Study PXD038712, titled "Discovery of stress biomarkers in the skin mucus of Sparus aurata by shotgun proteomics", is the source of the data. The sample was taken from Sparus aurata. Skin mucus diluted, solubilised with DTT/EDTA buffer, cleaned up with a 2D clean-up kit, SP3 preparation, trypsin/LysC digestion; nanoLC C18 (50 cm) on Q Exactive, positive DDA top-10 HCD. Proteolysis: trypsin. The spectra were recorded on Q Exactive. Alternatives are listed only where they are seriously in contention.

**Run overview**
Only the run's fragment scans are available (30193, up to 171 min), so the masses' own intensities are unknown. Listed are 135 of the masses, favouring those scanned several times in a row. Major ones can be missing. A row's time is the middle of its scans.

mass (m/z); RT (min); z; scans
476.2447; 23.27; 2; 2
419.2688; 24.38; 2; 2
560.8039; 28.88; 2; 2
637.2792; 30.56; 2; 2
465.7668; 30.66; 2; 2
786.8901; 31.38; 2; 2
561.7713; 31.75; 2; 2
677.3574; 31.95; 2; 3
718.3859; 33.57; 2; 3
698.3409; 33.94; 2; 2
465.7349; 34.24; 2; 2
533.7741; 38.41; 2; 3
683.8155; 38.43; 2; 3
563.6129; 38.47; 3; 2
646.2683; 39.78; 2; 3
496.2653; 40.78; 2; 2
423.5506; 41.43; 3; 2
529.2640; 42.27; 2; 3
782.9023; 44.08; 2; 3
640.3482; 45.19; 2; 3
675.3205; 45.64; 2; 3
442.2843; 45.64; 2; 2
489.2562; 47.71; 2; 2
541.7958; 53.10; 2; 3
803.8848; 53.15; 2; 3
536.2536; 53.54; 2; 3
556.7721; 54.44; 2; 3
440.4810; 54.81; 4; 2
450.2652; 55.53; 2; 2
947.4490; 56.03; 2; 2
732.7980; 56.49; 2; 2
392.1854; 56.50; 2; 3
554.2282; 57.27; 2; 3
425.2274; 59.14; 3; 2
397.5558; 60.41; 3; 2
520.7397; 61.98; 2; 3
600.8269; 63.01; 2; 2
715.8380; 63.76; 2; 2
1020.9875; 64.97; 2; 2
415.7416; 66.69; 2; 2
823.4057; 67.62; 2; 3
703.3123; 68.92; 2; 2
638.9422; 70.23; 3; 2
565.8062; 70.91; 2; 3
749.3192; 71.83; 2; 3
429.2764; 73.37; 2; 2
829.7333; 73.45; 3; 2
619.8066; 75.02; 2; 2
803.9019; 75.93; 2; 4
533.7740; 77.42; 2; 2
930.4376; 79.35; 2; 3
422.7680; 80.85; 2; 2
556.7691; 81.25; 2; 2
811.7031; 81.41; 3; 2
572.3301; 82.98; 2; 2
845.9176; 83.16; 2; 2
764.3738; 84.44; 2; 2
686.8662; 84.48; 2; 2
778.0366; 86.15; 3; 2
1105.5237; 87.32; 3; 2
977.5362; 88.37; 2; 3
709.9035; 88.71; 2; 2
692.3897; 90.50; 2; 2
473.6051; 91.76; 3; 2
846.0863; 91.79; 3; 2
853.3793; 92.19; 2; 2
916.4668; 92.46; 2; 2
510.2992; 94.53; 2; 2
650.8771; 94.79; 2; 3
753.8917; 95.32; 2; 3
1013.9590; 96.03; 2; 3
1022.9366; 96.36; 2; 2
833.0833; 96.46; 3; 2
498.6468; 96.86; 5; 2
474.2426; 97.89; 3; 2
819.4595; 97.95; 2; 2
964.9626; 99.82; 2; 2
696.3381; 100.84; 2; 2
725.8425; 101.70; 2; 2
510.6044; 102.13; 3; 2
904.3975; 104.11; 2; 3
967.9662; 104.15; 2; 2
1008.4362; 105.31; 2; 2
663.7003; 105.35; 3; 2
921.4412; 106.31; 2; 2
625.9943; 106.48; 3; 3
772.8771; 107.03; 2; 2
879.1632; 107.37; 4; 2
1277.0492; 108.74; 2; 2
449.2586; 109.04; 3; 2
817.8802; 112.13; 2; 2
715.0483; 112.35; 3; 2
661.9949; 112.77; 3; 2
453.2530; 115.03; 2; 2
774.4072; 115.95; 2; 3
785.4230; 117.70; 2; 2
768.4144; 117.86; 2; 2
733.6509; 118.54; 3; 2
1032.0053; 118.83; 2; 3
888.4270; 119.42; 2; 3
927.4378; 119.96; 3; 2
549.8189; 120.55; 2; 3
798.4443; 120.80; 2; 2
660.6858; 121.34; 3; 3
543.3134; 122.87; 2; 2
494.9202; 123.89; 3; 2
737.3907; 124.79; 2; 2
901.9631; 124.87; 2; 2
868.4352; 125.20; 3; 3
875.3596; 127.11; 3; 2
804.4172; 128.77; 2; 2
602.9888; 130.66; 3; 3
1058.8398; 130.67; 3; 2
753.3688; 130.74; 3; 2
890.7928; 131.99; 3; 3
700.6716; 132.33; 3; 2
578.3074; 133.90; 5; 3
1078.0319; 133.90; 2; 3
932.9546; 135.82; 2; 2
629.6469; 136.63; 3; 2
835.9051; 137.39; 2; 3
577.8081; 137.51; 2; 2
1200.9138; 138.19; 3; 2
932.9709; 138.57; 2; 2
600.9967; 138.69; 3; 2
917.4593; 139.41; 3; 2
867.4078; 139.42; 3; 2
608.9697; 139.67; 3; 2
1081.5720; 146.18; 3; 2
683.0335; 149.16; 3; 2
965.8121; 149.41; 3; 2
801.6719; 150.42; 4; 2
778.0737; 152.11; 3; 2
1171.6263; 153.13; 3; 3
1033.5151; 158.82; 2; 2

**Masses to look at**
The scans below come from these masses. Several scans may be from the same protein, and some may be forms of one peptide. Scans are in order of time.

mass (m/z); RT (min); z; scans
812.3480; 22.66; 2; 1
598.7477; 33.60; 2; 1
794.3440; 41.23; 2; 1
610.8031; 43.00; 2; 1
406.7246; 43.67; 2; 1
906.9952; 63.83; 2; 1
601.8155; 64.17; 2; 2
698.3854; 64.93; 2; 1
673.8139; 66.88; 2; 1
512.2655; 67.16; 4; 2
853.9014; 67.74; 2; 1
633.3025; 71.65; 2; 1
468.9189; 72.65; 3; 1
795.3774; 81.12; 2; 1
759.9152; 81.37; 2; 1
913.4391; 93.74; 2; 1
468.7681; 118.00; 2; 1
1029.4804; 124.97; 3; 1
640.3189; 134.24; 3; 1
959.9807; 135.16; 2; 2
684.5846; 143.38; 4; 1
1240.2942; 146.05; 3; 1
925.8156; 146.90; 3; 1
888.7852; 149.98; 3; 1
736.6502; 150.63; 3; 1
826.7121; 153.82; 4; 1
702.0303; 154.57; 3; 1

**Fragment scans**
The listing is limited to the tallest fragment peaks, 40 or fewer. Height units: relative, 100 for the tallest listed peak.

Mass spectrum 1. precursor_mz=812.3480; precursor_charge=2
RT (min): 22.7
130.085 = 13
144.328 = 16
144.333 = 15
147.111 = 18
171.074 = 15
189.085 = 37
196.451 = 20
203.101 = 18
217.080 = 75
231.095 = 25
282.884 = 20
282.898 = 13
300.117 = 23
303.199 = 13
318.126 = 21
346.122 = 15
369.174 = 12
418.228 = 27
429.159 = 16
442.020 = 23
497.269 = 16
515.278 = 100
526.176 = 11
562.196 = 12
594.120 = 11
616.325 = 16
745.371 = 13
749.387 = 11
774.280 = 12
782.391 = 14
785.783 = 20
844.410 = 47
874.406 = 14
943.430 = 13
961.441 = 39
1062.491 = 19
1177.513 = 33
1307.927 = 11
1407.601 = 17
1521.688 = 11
Putative peptide: SETEDTSEETPN[+0.9840]GVK 99%
Labelled peaks: y1-NH3+ 130.085 | y1+ 147.111 | a2+ 189.085 | int ET-CO 203.101 | b2+ 217.080 | int ET 231.095 | b3-H2O+ 300.117 | y3+ 303.199 | b3+ 318.126 | int TED 346.122 | int PN[+0.9840]GV 369.174 | y4+ 418.228 | b4-H2O+ 429.159 | y5+ 515.278 | b5+ 562.196 | y6+ 616.325 | y7+ 745.371 | y8+ 874.406 | y9-H2O+ 943.430 | y9+ 961.441 | y10+ 1062.491 | y11+ 1177.513 | y13+ 1407.601

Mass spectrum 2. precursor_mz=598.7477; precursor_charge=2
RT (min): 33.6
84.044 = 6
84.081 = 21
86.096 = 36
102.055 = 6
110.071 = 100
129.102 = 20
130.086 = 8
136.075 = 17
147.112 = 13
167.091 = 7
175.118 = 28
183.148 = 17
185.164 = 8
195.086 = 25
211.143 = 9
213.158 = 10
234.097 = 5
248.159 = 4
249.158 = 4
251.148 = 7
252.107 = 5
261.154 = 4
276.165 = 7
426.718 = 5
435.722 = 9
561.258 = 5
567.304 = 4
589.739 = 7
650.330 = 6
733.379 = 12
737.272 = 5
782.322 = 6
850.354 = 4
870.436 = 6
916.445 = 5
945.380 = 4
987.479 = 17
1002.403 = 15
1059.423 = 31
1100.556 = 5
Putative peptide: HGGYFNC[+57.0215]ADR 99%
Labelled peaks: Imm-H 110.071 | Imm-Y 136.075 | a2+ 167.091 | y1+ 175.118 | b2+ 195.086 | b3-H2O+ 234.097 | b3+ 252.107 | precursor-H2O++ 589.739 | y6+ 782.322 | y7+ 945.380 | y8+ 1002.403 | y9+ 1059.423

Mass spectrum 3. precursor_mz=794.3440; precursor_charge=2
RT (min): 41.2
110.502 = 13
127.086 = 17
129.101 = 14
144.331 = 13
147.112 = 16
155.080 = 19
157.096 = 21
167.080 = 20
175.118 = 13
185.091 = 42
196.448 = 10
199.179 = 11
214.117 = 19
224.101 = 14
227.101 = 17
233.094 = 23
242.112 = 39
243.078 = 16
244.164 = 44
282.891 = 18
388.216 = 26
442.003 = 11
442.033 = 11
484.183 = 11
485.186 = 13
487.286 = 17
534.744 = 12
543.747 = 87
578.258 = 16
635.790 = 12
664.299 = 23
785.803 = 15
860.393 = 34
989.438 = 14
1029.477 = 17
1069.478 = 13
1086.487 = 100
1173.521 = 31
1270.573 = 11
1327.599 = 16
Putative peptide: EMGPSPEEEDVGSPK 99%
Labelled peaks: int GP-CO 127.086 | y1-H2O+ 129.101 | y1+ 147.112 | int GP 155.080 | int VG 157.096 | int PS-H2O 167.080 | int PS 185.091 | int GPS-H2O 224.101 | int PE 227.101 | a2+ 233.094 | int GPS 242.112 | b2-H2O+ 243.078 | y2+ 244.164 | y4+ 388.216 | b5-H2O+ 484.183 | int PEEE 485.186 | y5+ 487.286 | y10-H2O++ 534.744 | y10++ 543.747 | y11-H2O++ 578.258 | y12++ 635.790 | y13++ 664.299 | y8+ 860.393 | y9+ 989.438 | y10+ 1086.487 | y11+ 1173.521 | y12+ 1270.573 | y13+ 1327.599

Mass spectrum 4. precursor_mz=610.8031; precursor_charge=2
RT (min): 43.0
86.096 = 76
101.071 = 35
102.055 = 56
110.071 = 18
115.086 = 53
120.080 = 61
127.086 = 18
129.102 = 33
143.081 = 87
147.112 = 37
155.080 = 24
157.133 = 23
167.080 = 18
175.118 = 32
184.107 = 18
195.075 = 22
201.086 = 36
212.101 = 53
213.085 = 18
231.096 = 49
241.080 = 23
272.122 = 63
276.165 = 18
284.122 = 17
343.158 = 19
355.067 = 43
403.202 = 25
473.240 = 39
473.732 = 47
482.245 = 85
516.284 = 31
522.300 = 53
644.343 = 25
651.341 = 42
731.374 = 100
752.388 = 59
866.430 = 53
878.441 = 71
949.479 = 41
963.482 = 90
Putative peptide: AAEAFSQLNNR 99%
Labelled peaks: Imm-L/I 86.096 | Imm-Q 101.071 | Imm-E 102.055 | a2+ 115.086 | Imm-F 120.080 | b2+ 143.081 | y1+ 175.118 | b3+ 272.122 | b4+ 343.158 | y3+ 403.202 | y4+ 516.284 | y5+ 644.343 | y6+ 731.374 | y7+ 878.441 | y8+ 949.479

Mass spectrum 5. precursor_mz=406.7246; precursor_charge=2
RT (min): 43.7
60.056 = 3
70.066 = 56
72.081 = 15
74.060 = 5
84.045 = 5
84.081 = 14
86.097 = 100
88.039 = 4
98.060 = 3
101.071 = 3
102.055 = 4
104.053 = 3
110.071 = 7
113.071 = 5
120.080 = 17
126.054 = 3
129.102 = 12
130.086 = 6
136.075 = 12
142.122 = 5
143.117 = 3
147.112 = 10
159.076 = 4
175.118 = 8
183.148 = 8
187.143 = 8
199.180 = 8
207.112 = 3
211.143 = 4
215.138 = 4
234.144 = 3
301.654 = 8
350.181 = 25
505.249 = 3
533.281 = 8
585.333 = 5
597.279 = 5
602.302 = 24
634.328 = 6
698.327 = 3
Putative peptide: IPPSGWR 90%
Labelled peaks: Imm-P 70.066 | Imm-L/I 86.097 | y1+ 175.118 | a2+ 183.148 | b2+ 211.143 | y5++ 301.654 | y6++ 350.181 | y4+ 505.249 | y5+ 602.302

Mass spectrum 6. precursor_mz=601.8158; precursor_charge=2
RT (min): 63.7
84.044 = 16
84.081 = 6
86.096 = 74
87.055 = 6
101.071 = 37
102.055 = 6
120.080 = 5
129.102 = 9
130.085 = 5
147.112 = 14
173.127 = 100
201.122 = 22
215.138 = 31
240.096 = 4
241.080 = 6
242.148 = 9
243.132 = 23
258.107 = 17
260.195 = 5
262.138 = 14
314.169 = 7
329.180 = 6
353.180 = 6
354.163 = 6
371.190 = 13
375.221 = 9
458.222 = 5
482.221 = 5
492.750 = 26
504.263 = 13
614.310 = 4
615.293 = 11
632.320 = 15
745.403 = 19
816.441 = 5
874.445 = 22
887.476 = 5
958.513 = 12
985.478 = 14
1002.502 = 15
Putative peptide: SLQEIQELDK 99%
Labelled peaks: Imm-E-H2O 84.044 | Imm-K-NH3 84.081 | Imm-L/I 86.096 | Imm-Q 101.071 | Imm-E 102.055 | y1-H2O+ 129.102 | y1-NH3+ 130.085 | y1+ 147.112 | a2+ 173.127 | b2+ 201.122 | int QE-H2O 240.096 | int LQ 242.148 | int QE 258.107 | y2+ 262.138 | b3+ 329.180 | int LQE-H2O 353.180 | int LQE 371.190 | y3+ 375.221 | b4+ 458.222 | y8-H2O++ 492.750 | y4+ 504.263 | y5-H2O+ 614.310 | y5-NH3+ 615.293 | y5+ 632.320 | y6+ 745.403 | y7+ 874.445 | y8-NH3+ 985.478 | y8+ 1002.502
Another precursor seems to contribute: LEAANAELELK/2 at m/z 600.83, with b2+ 243.132 | y2+ 260.195 | b3+ 314.169 | y7+ 816.441 | y8+ 887.476 | y9+ 958.513

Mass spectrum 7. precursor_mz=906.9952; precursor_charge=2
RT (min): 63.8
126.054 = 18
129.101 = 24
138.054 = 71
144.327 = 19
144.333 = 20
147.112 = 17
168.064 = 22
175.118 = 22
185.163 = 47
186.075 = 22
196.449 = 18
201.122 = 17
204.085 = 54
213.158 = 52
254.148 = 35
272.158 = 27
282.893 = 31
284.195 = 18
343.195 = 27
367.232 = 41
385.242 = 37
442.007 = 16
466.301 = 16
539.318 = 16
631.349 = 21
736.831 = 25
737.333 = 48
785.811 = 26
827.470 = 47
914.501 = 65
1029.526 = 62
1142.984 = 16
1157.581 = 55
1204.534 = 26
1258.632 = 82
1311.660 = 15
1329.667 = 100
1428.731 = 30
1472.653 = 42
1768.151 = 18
Putative peptide: LVATVATQDSPVQTQVR 99%
Labelled peaks: y1+ 175.118 | a2+ 185.163 | int TV 201.122 | b2+ 213.158 | int VAT-H2O 254.148 | int VAT 272.158 | b3+ 284.195 | int ATVA 343.195 | b4-H2O+ 367.232 | b4+ 385.242 | b5-H2O+ 466.301 | y5+ 631.349 | y7+ 827.470 | y8+ 914.501 | y9+ 1029.526 | y10+ 1157.581 | y11+ 1258.632 | y12-H2O+ 1311.660 | y12+ 1329.667 | y13+ 1428.731

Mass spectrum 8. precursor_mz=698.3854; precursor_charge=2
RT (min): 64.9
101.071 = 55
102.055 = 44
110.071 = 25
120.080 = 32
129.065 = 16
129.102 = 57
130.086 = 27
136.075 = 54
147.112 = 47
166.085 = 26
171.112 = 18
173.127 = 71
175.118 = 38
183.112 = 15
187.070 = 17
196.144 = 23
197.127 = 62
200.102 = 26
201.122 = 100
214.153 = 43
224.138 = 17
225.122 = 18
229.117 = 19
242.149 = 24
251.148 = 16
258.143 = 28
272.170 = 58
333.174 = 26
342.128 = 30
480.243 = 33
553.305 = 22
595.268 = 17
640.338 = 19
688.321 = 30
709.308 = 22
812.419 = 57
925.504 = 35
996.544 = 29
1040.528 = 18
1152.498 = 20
Putative peptide: SLAQAITASPSPPR 99%
Labelled peaks: Imm-Q 101.071 | a2+ 173.127 | y1+ 175.118 | b2-H2O+ 183.112 | b2+ 201.122 | y2+ 272.170 | y5+ 553.305 | y6+ 640.338 | y8+ 812.419 | y9+ 925.504 | y10+ 996.544
Another precursor seems to contribute: QLENSLNDFGEK/2 at m/z 697.33, with y1+ 147.112 | b2+ 242.149 | y3+ 333.174 | y4+ 480.243 | y5+ 595.268 | y6+ 709.308

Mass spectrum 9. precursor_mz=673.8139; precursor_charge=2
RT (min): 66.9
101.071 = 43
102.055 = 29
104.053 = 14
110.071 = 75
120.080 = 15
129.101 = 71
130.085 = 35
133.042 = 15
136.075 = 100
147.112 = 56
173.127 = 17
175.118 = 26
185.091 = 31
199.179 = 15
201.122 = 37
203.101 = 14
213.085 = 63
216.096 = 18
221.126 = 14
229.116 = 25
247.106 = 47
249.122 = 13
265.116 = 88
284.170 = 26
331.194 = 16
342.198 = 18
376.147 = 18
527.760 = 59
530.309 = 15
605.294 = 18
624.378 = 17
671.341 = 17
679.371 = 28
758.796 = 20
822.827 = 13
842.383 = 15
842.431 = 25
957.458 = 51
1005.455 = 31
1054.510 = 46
Putative peptide: EYPDYYQQIK 99%
Labelled peaks: Imm-Q 101.071 | a1+ 102.055 | y1-H2O+ 129.101 | y1-NH3+ 130.085 | Imm-Y 136.075 | y1+ 147.112 | a2+ 265.116 | int YPD 376.147 | y8++ 527.760 | y5+ 679.371 | y6+ 842.431 | y7+ 957.458 | y8+ 1054.510

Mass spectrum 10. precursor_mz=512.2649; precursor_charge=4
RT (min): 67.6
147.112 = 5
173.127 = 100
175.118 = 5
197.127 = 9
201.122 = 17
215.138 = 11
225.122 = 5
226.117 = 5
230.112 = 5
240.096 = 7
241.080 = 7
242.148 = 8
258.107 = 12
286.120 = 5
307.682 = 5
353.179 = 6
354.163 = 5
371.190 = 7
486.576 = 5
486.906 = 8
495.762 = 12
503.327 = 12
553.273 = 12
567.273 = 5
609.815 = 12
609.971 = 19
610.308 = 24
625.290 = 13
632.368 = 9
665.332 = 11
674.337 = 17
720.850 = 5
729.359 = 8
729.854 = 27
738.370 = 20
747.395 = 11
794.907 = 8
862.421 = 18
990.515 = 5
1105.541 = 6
Compared with scan 6, this peptide measures about 843.41 Da heavier. The peaks in common include scan 6's b2+ and y1+. Shifted by that mass: that scan's y2+ to 1105.541 (y9+ here).
Putative peptide: SLQEIQELDKDDESLRK 99%
Labelled peaks: y1+ 147.112 | a2+ 173.127 | b2+ 201.122 | int QE-CO 230.112 | int QE-H2O 240.096 | int LQ 242.148 | int QE 258.107 | y5-H2O++ 307.682 | int LQE-H2O 353.179 | int LQE 371.190 | y8++ 495.762 | y4+ 503.327 | y9++ 553.273 | y10++ 609.815 | y5+ 632.368 | y11-H2O++ 665.332 | y11++ 674.337 | y12-H2O++ 729.359 | y12-NH3++ 729.854 | y12++ 738.370 | y6+ 747.395 | y13++ 794.907 | y7+ 862.421 | y8+ 990.515 | y9+ 1105.541

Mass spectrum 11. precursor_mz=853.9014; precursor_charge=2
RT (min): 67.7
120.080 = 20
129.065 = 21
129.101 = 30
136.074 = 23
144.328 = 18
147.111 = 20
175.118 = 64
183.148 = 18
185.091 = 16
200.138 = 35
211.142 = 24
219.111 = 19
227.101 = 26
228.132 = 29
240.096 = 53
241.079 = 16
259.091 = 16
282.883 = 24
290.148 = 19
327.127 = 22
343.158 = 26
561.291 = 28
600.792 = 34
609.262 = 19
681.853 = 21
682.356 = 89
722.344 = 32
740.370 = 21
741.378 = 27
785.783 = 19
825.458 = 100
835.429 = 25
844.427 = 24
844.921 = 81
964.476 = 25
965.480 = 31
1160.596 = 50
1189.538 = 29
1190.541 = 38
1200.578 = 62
Putative peptide: EQSSDPEVILC[+57.0215]NSTK 90%
Labelled peaks: y1-H2O+ 129.101 | y1+ 147.111 | b2-H2O+ 240.096 | b2-NH3+ 241.079 | b3-H2O+ 327.127 | y5+ 609.262 | y6+ 722.344 | y7+ 835.429 | y10+ 1160.596

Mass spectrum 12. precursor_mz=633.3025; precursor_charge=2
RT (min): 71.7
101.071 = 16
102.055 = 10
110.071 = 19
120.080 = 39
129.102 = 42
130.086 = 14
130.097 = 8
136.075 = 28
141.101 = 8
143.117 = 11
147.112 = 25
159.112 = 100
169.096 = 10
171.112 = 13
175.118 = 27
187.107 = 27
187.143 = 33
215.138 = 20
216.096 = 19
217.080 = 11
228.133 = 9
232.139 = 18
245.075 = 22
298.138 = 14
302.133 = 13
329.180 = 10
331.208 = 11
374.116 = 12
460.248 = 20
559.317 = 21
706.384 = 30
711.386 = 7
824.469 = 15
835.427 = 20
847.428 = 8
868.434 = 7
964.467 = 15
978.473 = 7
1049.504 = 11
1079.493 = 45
Putative peptide: SVDEEFVEVGR 99%
Labelled peaks: Imm-E 102.055 | Imm-F 120.080 | a2+ 159.112 | b2-H2O+ 169.096 | y1+ 175.118 | b2+ 187.107 | int DE-CO 217.080 | y2+ 232.139 | int DE 245.075 | b3+ 302.133 | y3+ 331.208 | int DEE 374.116 | y4+ 460.248 | y5+ 559.317 | y6+ 706.384 | y7+ 835.427 | y8+ 964.467 | y9+ 1079.493

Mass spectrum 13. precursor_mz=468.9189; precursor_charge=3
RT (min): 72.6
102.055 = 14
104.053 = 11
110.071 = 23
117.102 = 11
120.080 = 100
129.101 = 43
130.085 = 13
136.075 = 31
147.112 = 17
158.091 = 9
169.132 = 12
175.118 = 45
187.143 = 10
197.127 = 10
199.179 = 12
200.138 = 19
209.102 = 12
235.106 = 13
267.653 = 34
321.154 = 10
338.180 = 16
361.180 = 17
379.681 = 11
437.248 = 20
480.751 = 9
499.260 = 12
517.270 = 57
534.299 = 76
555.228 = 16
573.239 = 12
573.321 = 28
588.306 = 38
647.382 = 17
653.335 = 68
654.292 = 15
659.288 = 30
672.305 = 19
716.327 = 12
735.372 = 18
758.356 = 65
Putative peptide: VC[+57.0215]NRLDIPVYR 99%
Labelled peaks: Imm-Y 136.075 | y1-NH3+ 158.091 | int PV-CO 169.132 | y1+ 175.118 | int PV 197.127 | y4++ 267.653 | y2-NH3+ 321.154 | y2+ 338.180 | b6++ 379.681 | y3+ 437.248 | int NRLD 499.260 | y4-NH3+ 517.270 | y4+ 534.299 | y9++ 573.321 | y5+ 647.382 | y10++ 653.335 | b6+ 758.356

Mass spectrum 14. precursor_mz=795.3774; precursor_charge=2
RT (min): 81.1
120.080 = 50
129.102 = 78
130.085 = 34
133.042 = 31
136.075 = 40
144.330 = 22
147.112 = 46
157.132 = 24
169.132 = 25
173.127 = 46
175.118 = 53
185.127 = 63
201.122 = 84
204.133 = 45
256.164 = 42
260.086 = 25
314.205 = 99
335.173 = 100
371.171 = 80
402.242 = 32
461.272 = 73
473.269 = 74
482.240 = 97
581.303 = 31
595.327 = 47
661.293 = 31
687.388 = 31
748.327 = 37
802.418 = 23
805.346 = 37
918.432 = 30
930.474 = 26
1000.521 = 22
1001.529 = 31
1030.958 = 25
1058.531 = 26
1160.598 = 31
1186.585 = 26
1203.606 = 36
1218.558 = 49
Putative peptide: C[+57.0215]PLC[+57.0215]QQDWVVQR picked at isotope +1 90%
Labelled peaks: a1+ 133.042 | y1+ 175.118 | b3+ 371.171 | y3+ 402.242 | y5+ 687.388 | y6+ 802.418 | y7+ 930.474 | y8+ 1058.531 | y9+ 1218.558

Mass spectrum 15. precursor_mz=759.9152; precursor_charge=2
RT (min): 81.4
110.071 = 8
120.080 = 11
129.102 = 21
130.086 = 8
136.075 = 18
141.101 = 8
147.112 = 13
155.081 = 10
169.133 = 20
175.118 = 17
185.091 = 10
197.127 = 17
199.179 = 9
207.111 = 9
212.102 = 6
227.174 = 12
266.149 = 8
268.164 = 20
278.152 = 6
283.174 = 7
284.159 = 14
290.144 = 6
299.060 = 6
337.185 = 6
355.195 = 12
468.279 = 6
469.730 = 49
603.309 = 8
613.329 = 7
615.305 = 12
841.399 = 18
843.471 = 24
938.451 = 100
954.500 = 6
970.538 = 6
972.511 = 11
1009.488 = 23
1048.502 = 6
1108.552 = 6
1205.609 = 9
Putative peptide: LLSPVAPPEPVEDR 99%
Labelled peaks: int PV-CO 169.133 | y1+ 175.118 | int SP 185.091 | int PV 197.127 | a2+ 199.179 | b2+ 227.174 | int APP 266.149 | int PVA 268.164 | int SPV 284.159 | y2+ 290.144 | int SPVA 355.195 | y8++ 469.730 | y11++ 603.309 | y5+ 615.305 | y7+ 841.399 | y8+ 938.451 | y9+ 1009.488 | y10+ 1108.552 | y11+ 1205.609

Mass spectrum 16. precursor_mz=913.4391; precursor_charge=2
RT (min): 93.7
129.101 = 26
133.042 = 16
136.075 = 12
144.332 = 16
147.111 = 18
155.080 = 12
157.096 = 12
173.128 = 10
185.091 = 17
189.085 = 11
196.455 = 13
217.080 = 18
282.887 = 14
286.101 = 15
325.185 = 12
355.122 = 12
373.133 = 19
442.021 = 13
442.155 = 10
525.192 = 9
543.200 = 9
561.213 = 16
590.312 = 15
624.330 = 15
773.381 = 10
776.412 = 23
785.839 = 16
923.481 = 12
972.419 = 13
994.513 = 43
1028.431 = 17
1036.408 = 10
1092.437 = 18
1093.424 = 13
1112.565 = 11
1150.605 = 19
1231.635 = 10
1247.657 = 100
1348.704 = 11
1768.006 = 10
Putative peptide: DTSSSTPGVAFSVDNTIK 90%
Labelled peaks: y1-H2O+ 129.101 | y1+ 147.111 | int PG 155.080 | int GV 157.096 | a2+ 189.085 | b2+ 217.080 | b3-H2O+ 286.101 | int PGVA 325.185 | b4-H2O+ 373.133 | b6-H2O+ 561.213 | y5+ 590.312 | y12++ 624.330 | y7+ 776.412 | y8+ 923.481 | y9+ 994.513 | y11+ 1150.605 | y12+ 1247.657 | y13+ 1348.704

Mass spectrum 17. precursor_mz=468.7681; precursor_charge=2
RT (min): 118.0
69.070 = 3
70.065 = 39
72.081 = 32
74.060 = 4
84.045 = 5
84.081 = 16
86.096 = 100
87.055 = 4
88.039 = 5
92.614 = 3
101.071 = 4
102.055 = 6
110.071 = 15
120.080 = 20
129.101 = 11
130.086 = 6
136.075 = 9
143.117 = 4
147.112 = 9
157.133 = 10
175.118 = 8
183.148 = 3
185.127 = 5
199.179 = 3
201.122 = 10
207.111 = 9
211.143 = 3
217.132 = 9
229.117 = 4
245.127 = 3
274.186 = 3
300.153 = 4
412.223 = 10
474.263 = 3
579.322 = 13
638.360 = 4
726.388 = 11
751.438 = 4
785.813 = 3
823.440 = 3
Putative peptide: IPFGIFSR 95%
Labelled peaks: Imm-P 70.065 | Imm-L/I 86.096 | Imm-F 120.080 | y1+ 175.118 | a2+ 183.148 | b2+ 211.143 | int PF-CO 217.132 | int PF 245.127 | y7++ 412.223 | y5+ 579.322 | y6+ 726.388 | y7+ 823.440

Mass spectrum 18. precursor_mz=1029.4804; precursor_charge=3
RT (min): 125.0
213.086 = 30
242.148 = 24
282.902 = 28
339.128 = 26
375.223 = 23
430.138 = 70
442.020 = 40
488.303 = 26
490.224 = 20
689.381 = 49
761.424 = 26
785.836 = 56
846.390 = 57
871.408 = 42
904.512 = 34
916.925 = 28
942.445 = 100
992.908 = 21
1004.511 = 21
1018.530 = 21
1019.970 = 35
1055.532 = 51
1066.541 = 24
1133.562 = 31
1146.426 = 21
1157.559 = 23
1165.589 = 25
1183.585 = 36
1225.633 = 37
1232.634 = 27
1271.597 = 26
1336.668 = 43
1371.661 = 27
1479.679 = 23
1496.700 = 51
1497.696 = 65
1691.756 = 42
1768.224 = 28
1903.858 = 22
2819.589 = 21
Putative peptide: YMPHTAAVAIQPDPDSC[+57.0215]VENDSLSLLDK 90%
Labelled peaks: int AAV 242.148 | y3+ 375.223 | y4+ 488.303 | y15++ 846.390 | b8+ 871.408 | b9+ 942.445 | y9+ 1004.511 | b10+ 1055.532 | y10+ 1133.562 | b11-H2O+ 1165.589 | b11+ 1183.585 | y11+ 1232.634 | y13+ 1479.679 | y15+ 1691.756 | y17+ 1903.858
Another precursor seems to contribute: QTC[+57.0215]GLC[+57.0215]GNFDTISNDLIK/2 at m/z 1028.48, with y6+ 689.381 | y9+ 1018.530 | y12+ 1336.668 | y13+ 1496.700

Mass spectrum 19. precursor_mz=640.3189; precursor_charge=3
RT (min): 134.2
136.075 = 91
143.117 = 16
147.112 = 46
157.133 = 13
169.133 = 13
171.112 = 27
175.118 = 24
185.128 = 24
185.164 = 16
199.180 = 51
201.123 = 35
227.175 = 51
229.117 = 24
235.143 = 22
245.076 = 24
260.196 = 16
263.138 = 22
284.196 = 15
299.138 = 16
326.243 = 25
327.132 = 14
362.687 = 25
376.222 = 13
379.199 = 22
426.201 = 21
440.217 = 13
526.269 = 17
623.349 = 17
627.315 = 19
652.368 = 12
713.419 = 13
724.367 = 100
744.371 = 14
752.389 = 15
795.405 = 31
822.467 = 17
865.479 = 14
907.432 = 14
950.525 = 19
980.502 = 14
Putative peptide: ILVYYVDEEAPTFTMK 99%
Labelled peaks: Imm-Y 136.075 | y1+ 147.112 | a2+ 199.180 | b2+ 227.175 | int VY-CO 235.143 | int DE 245.076 | int VY 263.138 | int YY-CO 299.138 | b3+ 326.243 | int YY 327.132 | y6++ 362.687 | int LVY 376.222 | y3+ 379.199 | int VYY 426.201 | y4+ 526.269 | y5+ 627.315 | b5+ 652.368 | y6+ 724.367 | y7+ 795.405

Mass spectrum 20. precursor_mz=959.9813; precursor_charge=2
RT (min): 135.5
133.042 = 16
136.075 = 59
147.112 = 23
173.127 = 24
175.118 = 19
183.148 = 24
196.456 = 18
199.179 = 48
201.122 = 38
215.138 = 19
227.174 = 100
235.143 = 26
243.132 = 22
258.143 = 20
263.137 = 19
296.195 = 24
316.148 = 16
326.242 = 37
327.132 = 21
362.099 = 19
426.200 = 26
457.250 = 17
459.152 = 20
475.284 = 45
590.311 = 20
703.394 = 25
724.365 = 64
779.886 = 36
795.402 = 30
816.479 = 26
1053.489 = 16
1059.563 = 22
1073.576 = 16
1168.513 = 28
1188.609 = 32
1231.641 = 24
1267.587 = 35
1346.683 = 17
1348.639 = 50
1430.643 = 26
The same neutral mass as scan 19, at another charge. Recurring here: scan 19's b2+, b3+, y1+, y6+ and y7+.
Putative peptide: ILVYYVDEEAPTFTMK 99%
Labelled peaks: Imm-Y 136.075 | y1+ 147.112 | a2+ 199.179 | b2+ 227.174 | b3+ 326.242 | int VYY 426.200 | y6+ 724.365 | y7+ 795.402 | y9+ 1053.489 | y10+ 1168.513 | y11+ 1267.587 | y12+ 1430.643

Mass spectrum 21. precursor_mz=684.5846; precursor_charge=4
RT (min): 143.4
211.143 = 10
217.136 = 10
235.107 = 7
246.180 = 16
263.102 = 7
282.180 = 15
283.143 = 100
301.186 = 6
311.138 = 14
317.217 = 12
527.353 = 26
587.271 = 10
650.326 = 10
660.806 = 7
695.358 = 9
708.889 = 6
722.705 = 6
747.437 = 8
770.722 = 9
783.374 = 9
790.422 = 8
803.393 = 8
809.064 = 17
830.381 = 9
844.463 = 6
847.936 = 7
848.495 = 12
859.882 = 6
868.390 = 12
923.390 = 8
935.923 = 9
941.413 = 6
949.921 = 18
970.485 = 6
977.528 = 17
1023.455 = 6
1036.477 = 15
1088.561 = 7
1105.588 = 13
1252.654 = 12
Putative peptide: YFDGSGGNNHALLHFQETGYPLAVK 99%
Labelled peaks: int PL 211.143 | int FD-CO 235.107 | y2+ 246.180 | int FD 263.102 | int PLA 282.180 | a2+ 283.143 | b2+ 311.138 | y3+ 317.217 | y5+ 527.353 | y12++ 695.358 | y20+++ 722.705 | y7+ 747.437 | y22+++ 770.722 | y23+++ 809.064 | y9+ 977.528 | b19++ 1023.455 | y10-NH3+ 1088.561 | y10+ 1105.588 | y11+ 1252.654

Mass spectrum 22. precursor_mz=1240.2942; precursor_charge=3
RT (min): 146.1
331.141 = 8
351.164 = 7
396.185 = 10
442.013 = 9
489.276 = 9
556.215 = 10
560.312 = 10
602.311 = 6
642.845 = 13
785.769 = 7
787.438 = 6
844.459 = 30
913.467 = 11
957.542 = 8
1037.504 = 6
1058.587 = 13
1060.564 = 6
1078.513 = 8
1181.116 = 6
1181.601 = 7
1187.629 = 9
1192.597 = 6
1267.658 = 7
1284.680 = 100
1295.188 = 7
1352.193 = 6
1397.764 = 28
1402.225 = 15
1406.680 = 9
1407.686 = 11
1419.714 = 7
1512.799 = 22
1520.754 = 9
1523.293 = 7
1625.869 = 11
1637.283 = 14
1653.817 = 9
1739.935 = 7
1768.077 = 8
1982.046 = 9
Putative peptide: EIGNC[+57.0215]TQITNLDLQHNELLDLPETIGNLASINR 90%
Labelled peaks: b4-H2O+ 396.185 | y4+ 489.276 | b5-H2O+ 556.215 | y5+ 560.312 | y12++ 642.845 | y7+ 787.438 | y8+ 844.459 | y9+ 957.542 | y10+ 1058.587 | y11+ 1187.629 | y12-NH3+ 1267.658 | y12+ 1284.680 | y13+ 1397.764 | y25++ 1402.225 | y14+ 1512.799 | y15+ 1625.869 | y18+ 1982.046

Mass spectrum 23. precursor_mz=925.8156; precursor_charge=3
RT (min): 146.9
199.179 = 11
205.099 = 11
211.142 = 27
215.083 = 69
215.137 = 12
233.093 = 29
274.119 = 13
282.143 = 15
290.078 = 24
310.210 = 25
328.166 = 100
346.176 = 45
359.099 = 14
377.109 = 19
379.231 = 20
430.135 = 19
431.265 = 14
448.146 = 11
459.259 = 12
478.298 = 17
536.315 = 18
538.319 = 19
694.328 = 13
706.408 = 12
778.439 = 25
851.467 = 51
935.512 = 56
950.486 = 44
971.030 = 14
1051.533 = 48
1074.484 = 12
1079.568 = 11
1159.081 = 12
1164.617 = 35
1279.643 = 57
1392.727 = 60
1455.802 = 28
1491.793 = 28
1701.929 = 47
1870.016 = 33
Putative peptide: MTLLC[+57.0215]ESAPAPLVLDLTGDLENFKK 99%
Labelled peaks: a2+ 205.099 | int PL 211.142 | b2-H2O+ 215.083 | int TL 215.137 | b2+ 233.093 | int LC[+57.0215] 274.119 | int C[+57.0215]E 290.078 | int PLV 310.210 | b3-H2O+ 328.166 | b3+ 346.176 | int C[+57.0215]ES-H2O 359.099 | int C[+57.0215]ES 377.109 | int PAPL 379.231 | a4+ 431.265 | int C[+57.0215]ESA 448.146 | b4+ 459.259 | int PAPLV 478.298 | y4+ 536.315 | int PLVLD 538.319 | y6+ 778.439 | y15++ 851.467 | y17++ 935.512 | y8+ 950.486 | y18++ 971.030 | y9+ 1051.533 | b10+ 1074.484 | y21++ 1159.081 | y10+ 1164.617 | y11+ 1279.643 | y12+ 1392.727 | y13+ 1491.793 | y15+ 1701.929 | y17+ 1870.016

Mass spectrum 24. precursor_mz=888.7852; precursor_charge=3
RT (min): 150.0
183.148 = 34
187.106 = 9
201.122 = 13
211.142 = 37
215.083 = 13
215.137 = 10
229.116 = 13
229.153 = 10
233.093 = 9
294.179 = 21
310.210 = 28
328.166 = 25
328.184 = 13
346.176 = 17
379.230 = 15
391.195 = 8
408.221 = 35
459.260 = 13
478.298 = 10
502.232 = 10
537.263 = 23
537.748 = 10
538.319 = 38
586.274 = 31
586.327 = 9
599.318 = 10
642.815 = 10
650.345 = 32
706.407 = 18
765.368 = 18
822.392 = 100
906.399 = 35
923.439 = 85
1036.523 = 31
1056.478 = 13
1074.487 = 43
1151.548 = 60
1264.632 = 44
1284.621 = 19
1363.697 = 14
Putative peptide: MTLLC[+57.0215]ESAPAP[+15.9949]LVLDLTGDLENFK picked at isotope +1 99%
Labelled peaks: int LD-CO 201.122 | b2-H2O+ 215.083 | int TL 215.137 | int LD 229.116 | b2+ 233.093 | y2+ 294.179 | b3-H2O+ 328.166 | int VLD 328.184 | b3+ 346.176 | y3-NH3+ 391.195 | y3+ 408.221 | b4+ 459.260 | y4+ 537.263 | y5+ 650.345 | y6+ 765.368 | y7+ 822.392 | b8+ 906.399 | y8+ 923.439 | y9+ 1036.523 | b10-H2O+ 1056.478 | b10+ 1074.487 | y10+ 1151.548 | y11+ 1264.632 | y12+ 1363.697

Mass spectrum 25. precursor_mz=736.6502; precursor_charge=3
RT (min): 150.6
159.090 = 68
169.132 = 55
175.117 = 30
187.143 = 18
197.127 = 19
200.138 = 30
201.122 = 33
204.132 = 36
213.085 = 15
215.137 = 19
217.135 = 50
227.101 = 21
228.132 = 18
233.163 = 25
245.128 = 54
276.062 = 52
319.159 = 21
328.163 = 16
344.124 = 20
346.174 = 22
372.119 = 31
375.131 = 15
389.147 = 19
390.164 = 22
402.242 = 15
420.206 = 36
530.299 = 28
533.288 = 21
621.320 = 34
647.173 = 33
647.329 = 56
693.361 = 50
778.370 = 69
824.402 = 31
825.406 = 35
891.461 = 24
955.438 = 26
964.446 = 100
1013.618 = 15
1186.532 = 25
Putative peptide: C[+39.9949]EVC[+57.0215]DLQENIWMNLTDGK 70%
Labelled peaks: Imm-W 159.090 | y2+ 204.132 | y3+ 319.159 | a3+ 344.124 | b3+ 372.119 | int VC[+57.0215]D 375.131 | int EVC[+57.0215] 389.147 | y4+ 420.206 | y5+ 533.288 | b5+ 647.173 | y6+ 647.329 | y7+ 778.370 | y8+ 964.446

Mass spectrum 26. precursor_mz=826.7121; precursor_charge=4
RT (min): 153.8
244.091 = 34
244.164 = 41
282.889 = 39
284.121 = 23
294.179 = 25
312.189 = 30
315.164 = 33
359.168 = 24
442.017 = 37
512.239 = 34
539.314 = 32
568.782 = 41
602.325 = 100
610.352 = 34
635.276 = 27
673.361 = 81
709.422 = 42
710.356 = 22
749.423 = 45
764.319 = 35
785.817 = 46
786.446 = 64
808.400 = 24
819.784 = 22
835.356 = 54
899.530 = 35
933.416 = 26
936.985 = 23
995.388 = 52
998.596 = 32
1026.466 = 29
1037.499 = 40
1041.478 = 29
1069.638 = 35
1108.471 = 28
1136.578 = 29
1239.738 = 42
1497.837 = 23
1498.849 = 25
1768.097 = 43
Putative peptide: TVNENPGEVTLVTTAPLTNLAVAVLLAPNFPK 90%
Labelled peaks: y2+ 244.164 | int PGE 284.121 | int PLT-H2O 294.179 | int PLT 312.189 | b3+ 315.164 | int PNF 359.168 | int PLTNL 539.314 | y5+ 602.325 | int PLTNLA 610.352 | y6+ 673.361 | y7+ 786.446 | y8+ 899.530 | y9+ 998.596 | b10+ 1041.478 | y10+ 1069.638 | y12+ 1239.738

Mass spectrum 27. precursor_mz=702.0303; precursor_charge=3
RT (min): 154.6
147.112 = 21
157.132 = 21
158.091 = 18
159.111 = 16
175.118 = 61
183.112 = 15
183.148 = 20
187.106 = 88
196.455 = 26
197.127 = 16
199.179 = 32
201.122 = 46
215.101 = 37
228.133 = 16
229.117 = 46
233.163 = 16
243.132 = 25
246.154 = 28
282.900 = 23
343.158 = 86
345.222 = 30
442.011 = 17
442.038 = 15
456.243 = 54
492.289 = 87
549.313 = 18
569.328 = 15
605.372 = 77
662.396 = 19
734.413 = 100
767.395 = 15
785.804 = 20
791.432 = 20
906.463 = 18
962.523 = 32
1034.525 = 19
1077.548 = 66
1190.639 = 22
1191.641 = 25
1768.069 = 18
Putative peptide: DVQILNC[+57.0215]ALDDIEIFVAR 99%
Labelled peaks: y1-NH3+ 158.091 | y1+ 175.118 | a2+ 187.106 | int LD-CO 201.122 | b2+ 215.101 | int VQ 228.133 | int LD 229.117 | int IE 243.132 | y2+ 246.154 | b3+ 343.158 | y3+ 345.222 | b4+ 456.243 | y4+ 492.289 | b5+ 569.328 | y5+ 605.372 | y6+ 734.413 | y8+ 962.523 | y9+ 1077.548 | y10+ 1190.639 | y10+ isotope 1191.641

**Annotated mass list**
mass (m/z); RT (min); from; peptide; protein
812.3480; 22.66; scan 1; SETEDTSEETPN[+0.9840]GVK; MYEF2
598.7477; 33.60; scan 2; HGGYFNC[+57.0215]ADR; FUCA1
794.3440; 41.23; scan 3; EMGPSPEEEDVGSPK; pbrm1l
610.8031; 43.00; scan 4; AAEAFSQLNNR; EPS8L2
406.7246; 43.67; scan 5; IPPSGWR; USP5
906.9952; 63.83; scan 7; LVATVATQDSPVQTQVR; slc7a6os
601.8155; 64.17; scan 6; SLQEIQELDK; ARHGDIA
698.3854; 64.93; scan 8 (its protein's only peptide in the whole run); SLAQAITASPSPPR; SDR39U1 (rests on one peptide)
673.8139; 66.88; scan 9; EYPDYYQQIK; pbrm1l
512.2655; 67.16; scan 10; SLQEIQELDKDDESLRK; ARHGDIA
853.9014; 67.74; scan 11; EQSSDPEVILC[+57.0215]NSTK; slc7a6os
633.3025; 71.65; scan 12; SVDEEFVEVGR; PRKAR1A
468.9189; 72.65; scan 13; VC[+57.0215]NRLDIPVYR; Inosine-uridine preferring nucleoside hydrolase-like (A0A671UFI0)
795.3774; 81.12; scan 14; C[+57.0215]PLC[+57.0215]QQDWVVQR picked at isotope +1; -
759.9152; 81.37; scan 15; LLSPVAPPEPVEDR; RASA1
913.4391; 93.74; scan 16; DTSSSTPGVAFSVDNTIK; SHOC2
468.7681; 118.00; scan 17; IPFGIFSR; SHOC2
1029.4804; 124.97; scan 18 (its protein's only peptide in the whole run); YMPHTAAVAIQPDPDSC[+57.0215]VENDSLSLLDK; TRAPPC10 (rests on one peptide)
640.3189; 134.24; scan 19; ILVYYVDEEAPTFTMK; EPCAM
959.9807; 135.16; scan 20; ILVYYVDEEAPTFTMK; EPCAM
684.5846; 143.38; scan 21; YFDGSGGNNHALLHFQETGYPLAVK; USP5
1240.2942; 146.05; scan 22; EIGNC[+57.0215]TQITNLDLQHNELLDLPETIGNLASINR; SHOC2
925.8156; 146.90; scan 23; MTLLC[+57.0215]ESAPAPLVLDLTGDLENFKK; ARHGDIA
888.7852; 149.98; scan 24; MTLLC[+57.0215]ESAPAP[+15.9949]LVLDLTGDLENFK picked at isotope +1; ARHGDIA
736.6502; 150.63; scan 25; C[+39.9949]EVC[+57.0215]DLQENIWMNLTDGK (uncertain); USP5, if the peptide is right
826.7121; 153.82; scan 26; TVNENPGEVTLVTTAPLTNLAVAVLLAPNFPK; Inosine-uridine preferring nucleoside hydrolase-like (A0A671UFI0)
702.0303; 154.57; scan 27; DVQILNC[+57.0215]ALDDIEIFVAR; EPS8L2

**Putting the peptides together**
- Scans 3 and 9: 2 peptides of Protein polybromo-1 (pbrm1l, A0A671VR53). These scans cover residues 425-434 and 630-644 of its 1667 residues.
- Scans 4 and 27: 2 peptides of Epidermal growth factor receptor kinase substrate 8-like protein 2 (EPS8L2, A0A671W9R6). These scans cover residues 239-256 and 260-270 of its 686 residues.
- Scans 5 and 21: 2 peptides of Ubiquitin carboxyl-terminal hydrolase (USP5, A0A671YFJ7). These scans cover residues 189-195 and 220-244 of its 847 residues. Scan 25 may belong here too.
- Scans 6, 10, 23 and 24: 4 peptides of Rho GDP-dissociation inhibitor 1 (ARHGDIA, A0A671YPH1). These scans cover residues 34-50 and 75-99 of its 204 residues.
- Scans 7 and 11: 2 peptides of Probable RNA polymerase II nuclear localization protein SLC7A6OS (slc7a6os, A0A671TG78). These scans cover residues 56-72 and 172-186 of its 329 residues.
- Scans 13 and 26: 2 peptides of Inosine-uridine preferring nucleoside hydrolase-like (LOC115576895, A0A671UFI0). These scans cover residues 213-223 and 270-301 of its 472 residues.
- Scans 16, 17 and 22: 3 peptides of Leucine-rich repeat protein SHOC-2 (SHOC2, A0A671VR39). These scans cover residues 56-73, 256-288 and 370-377 of its 582 residues.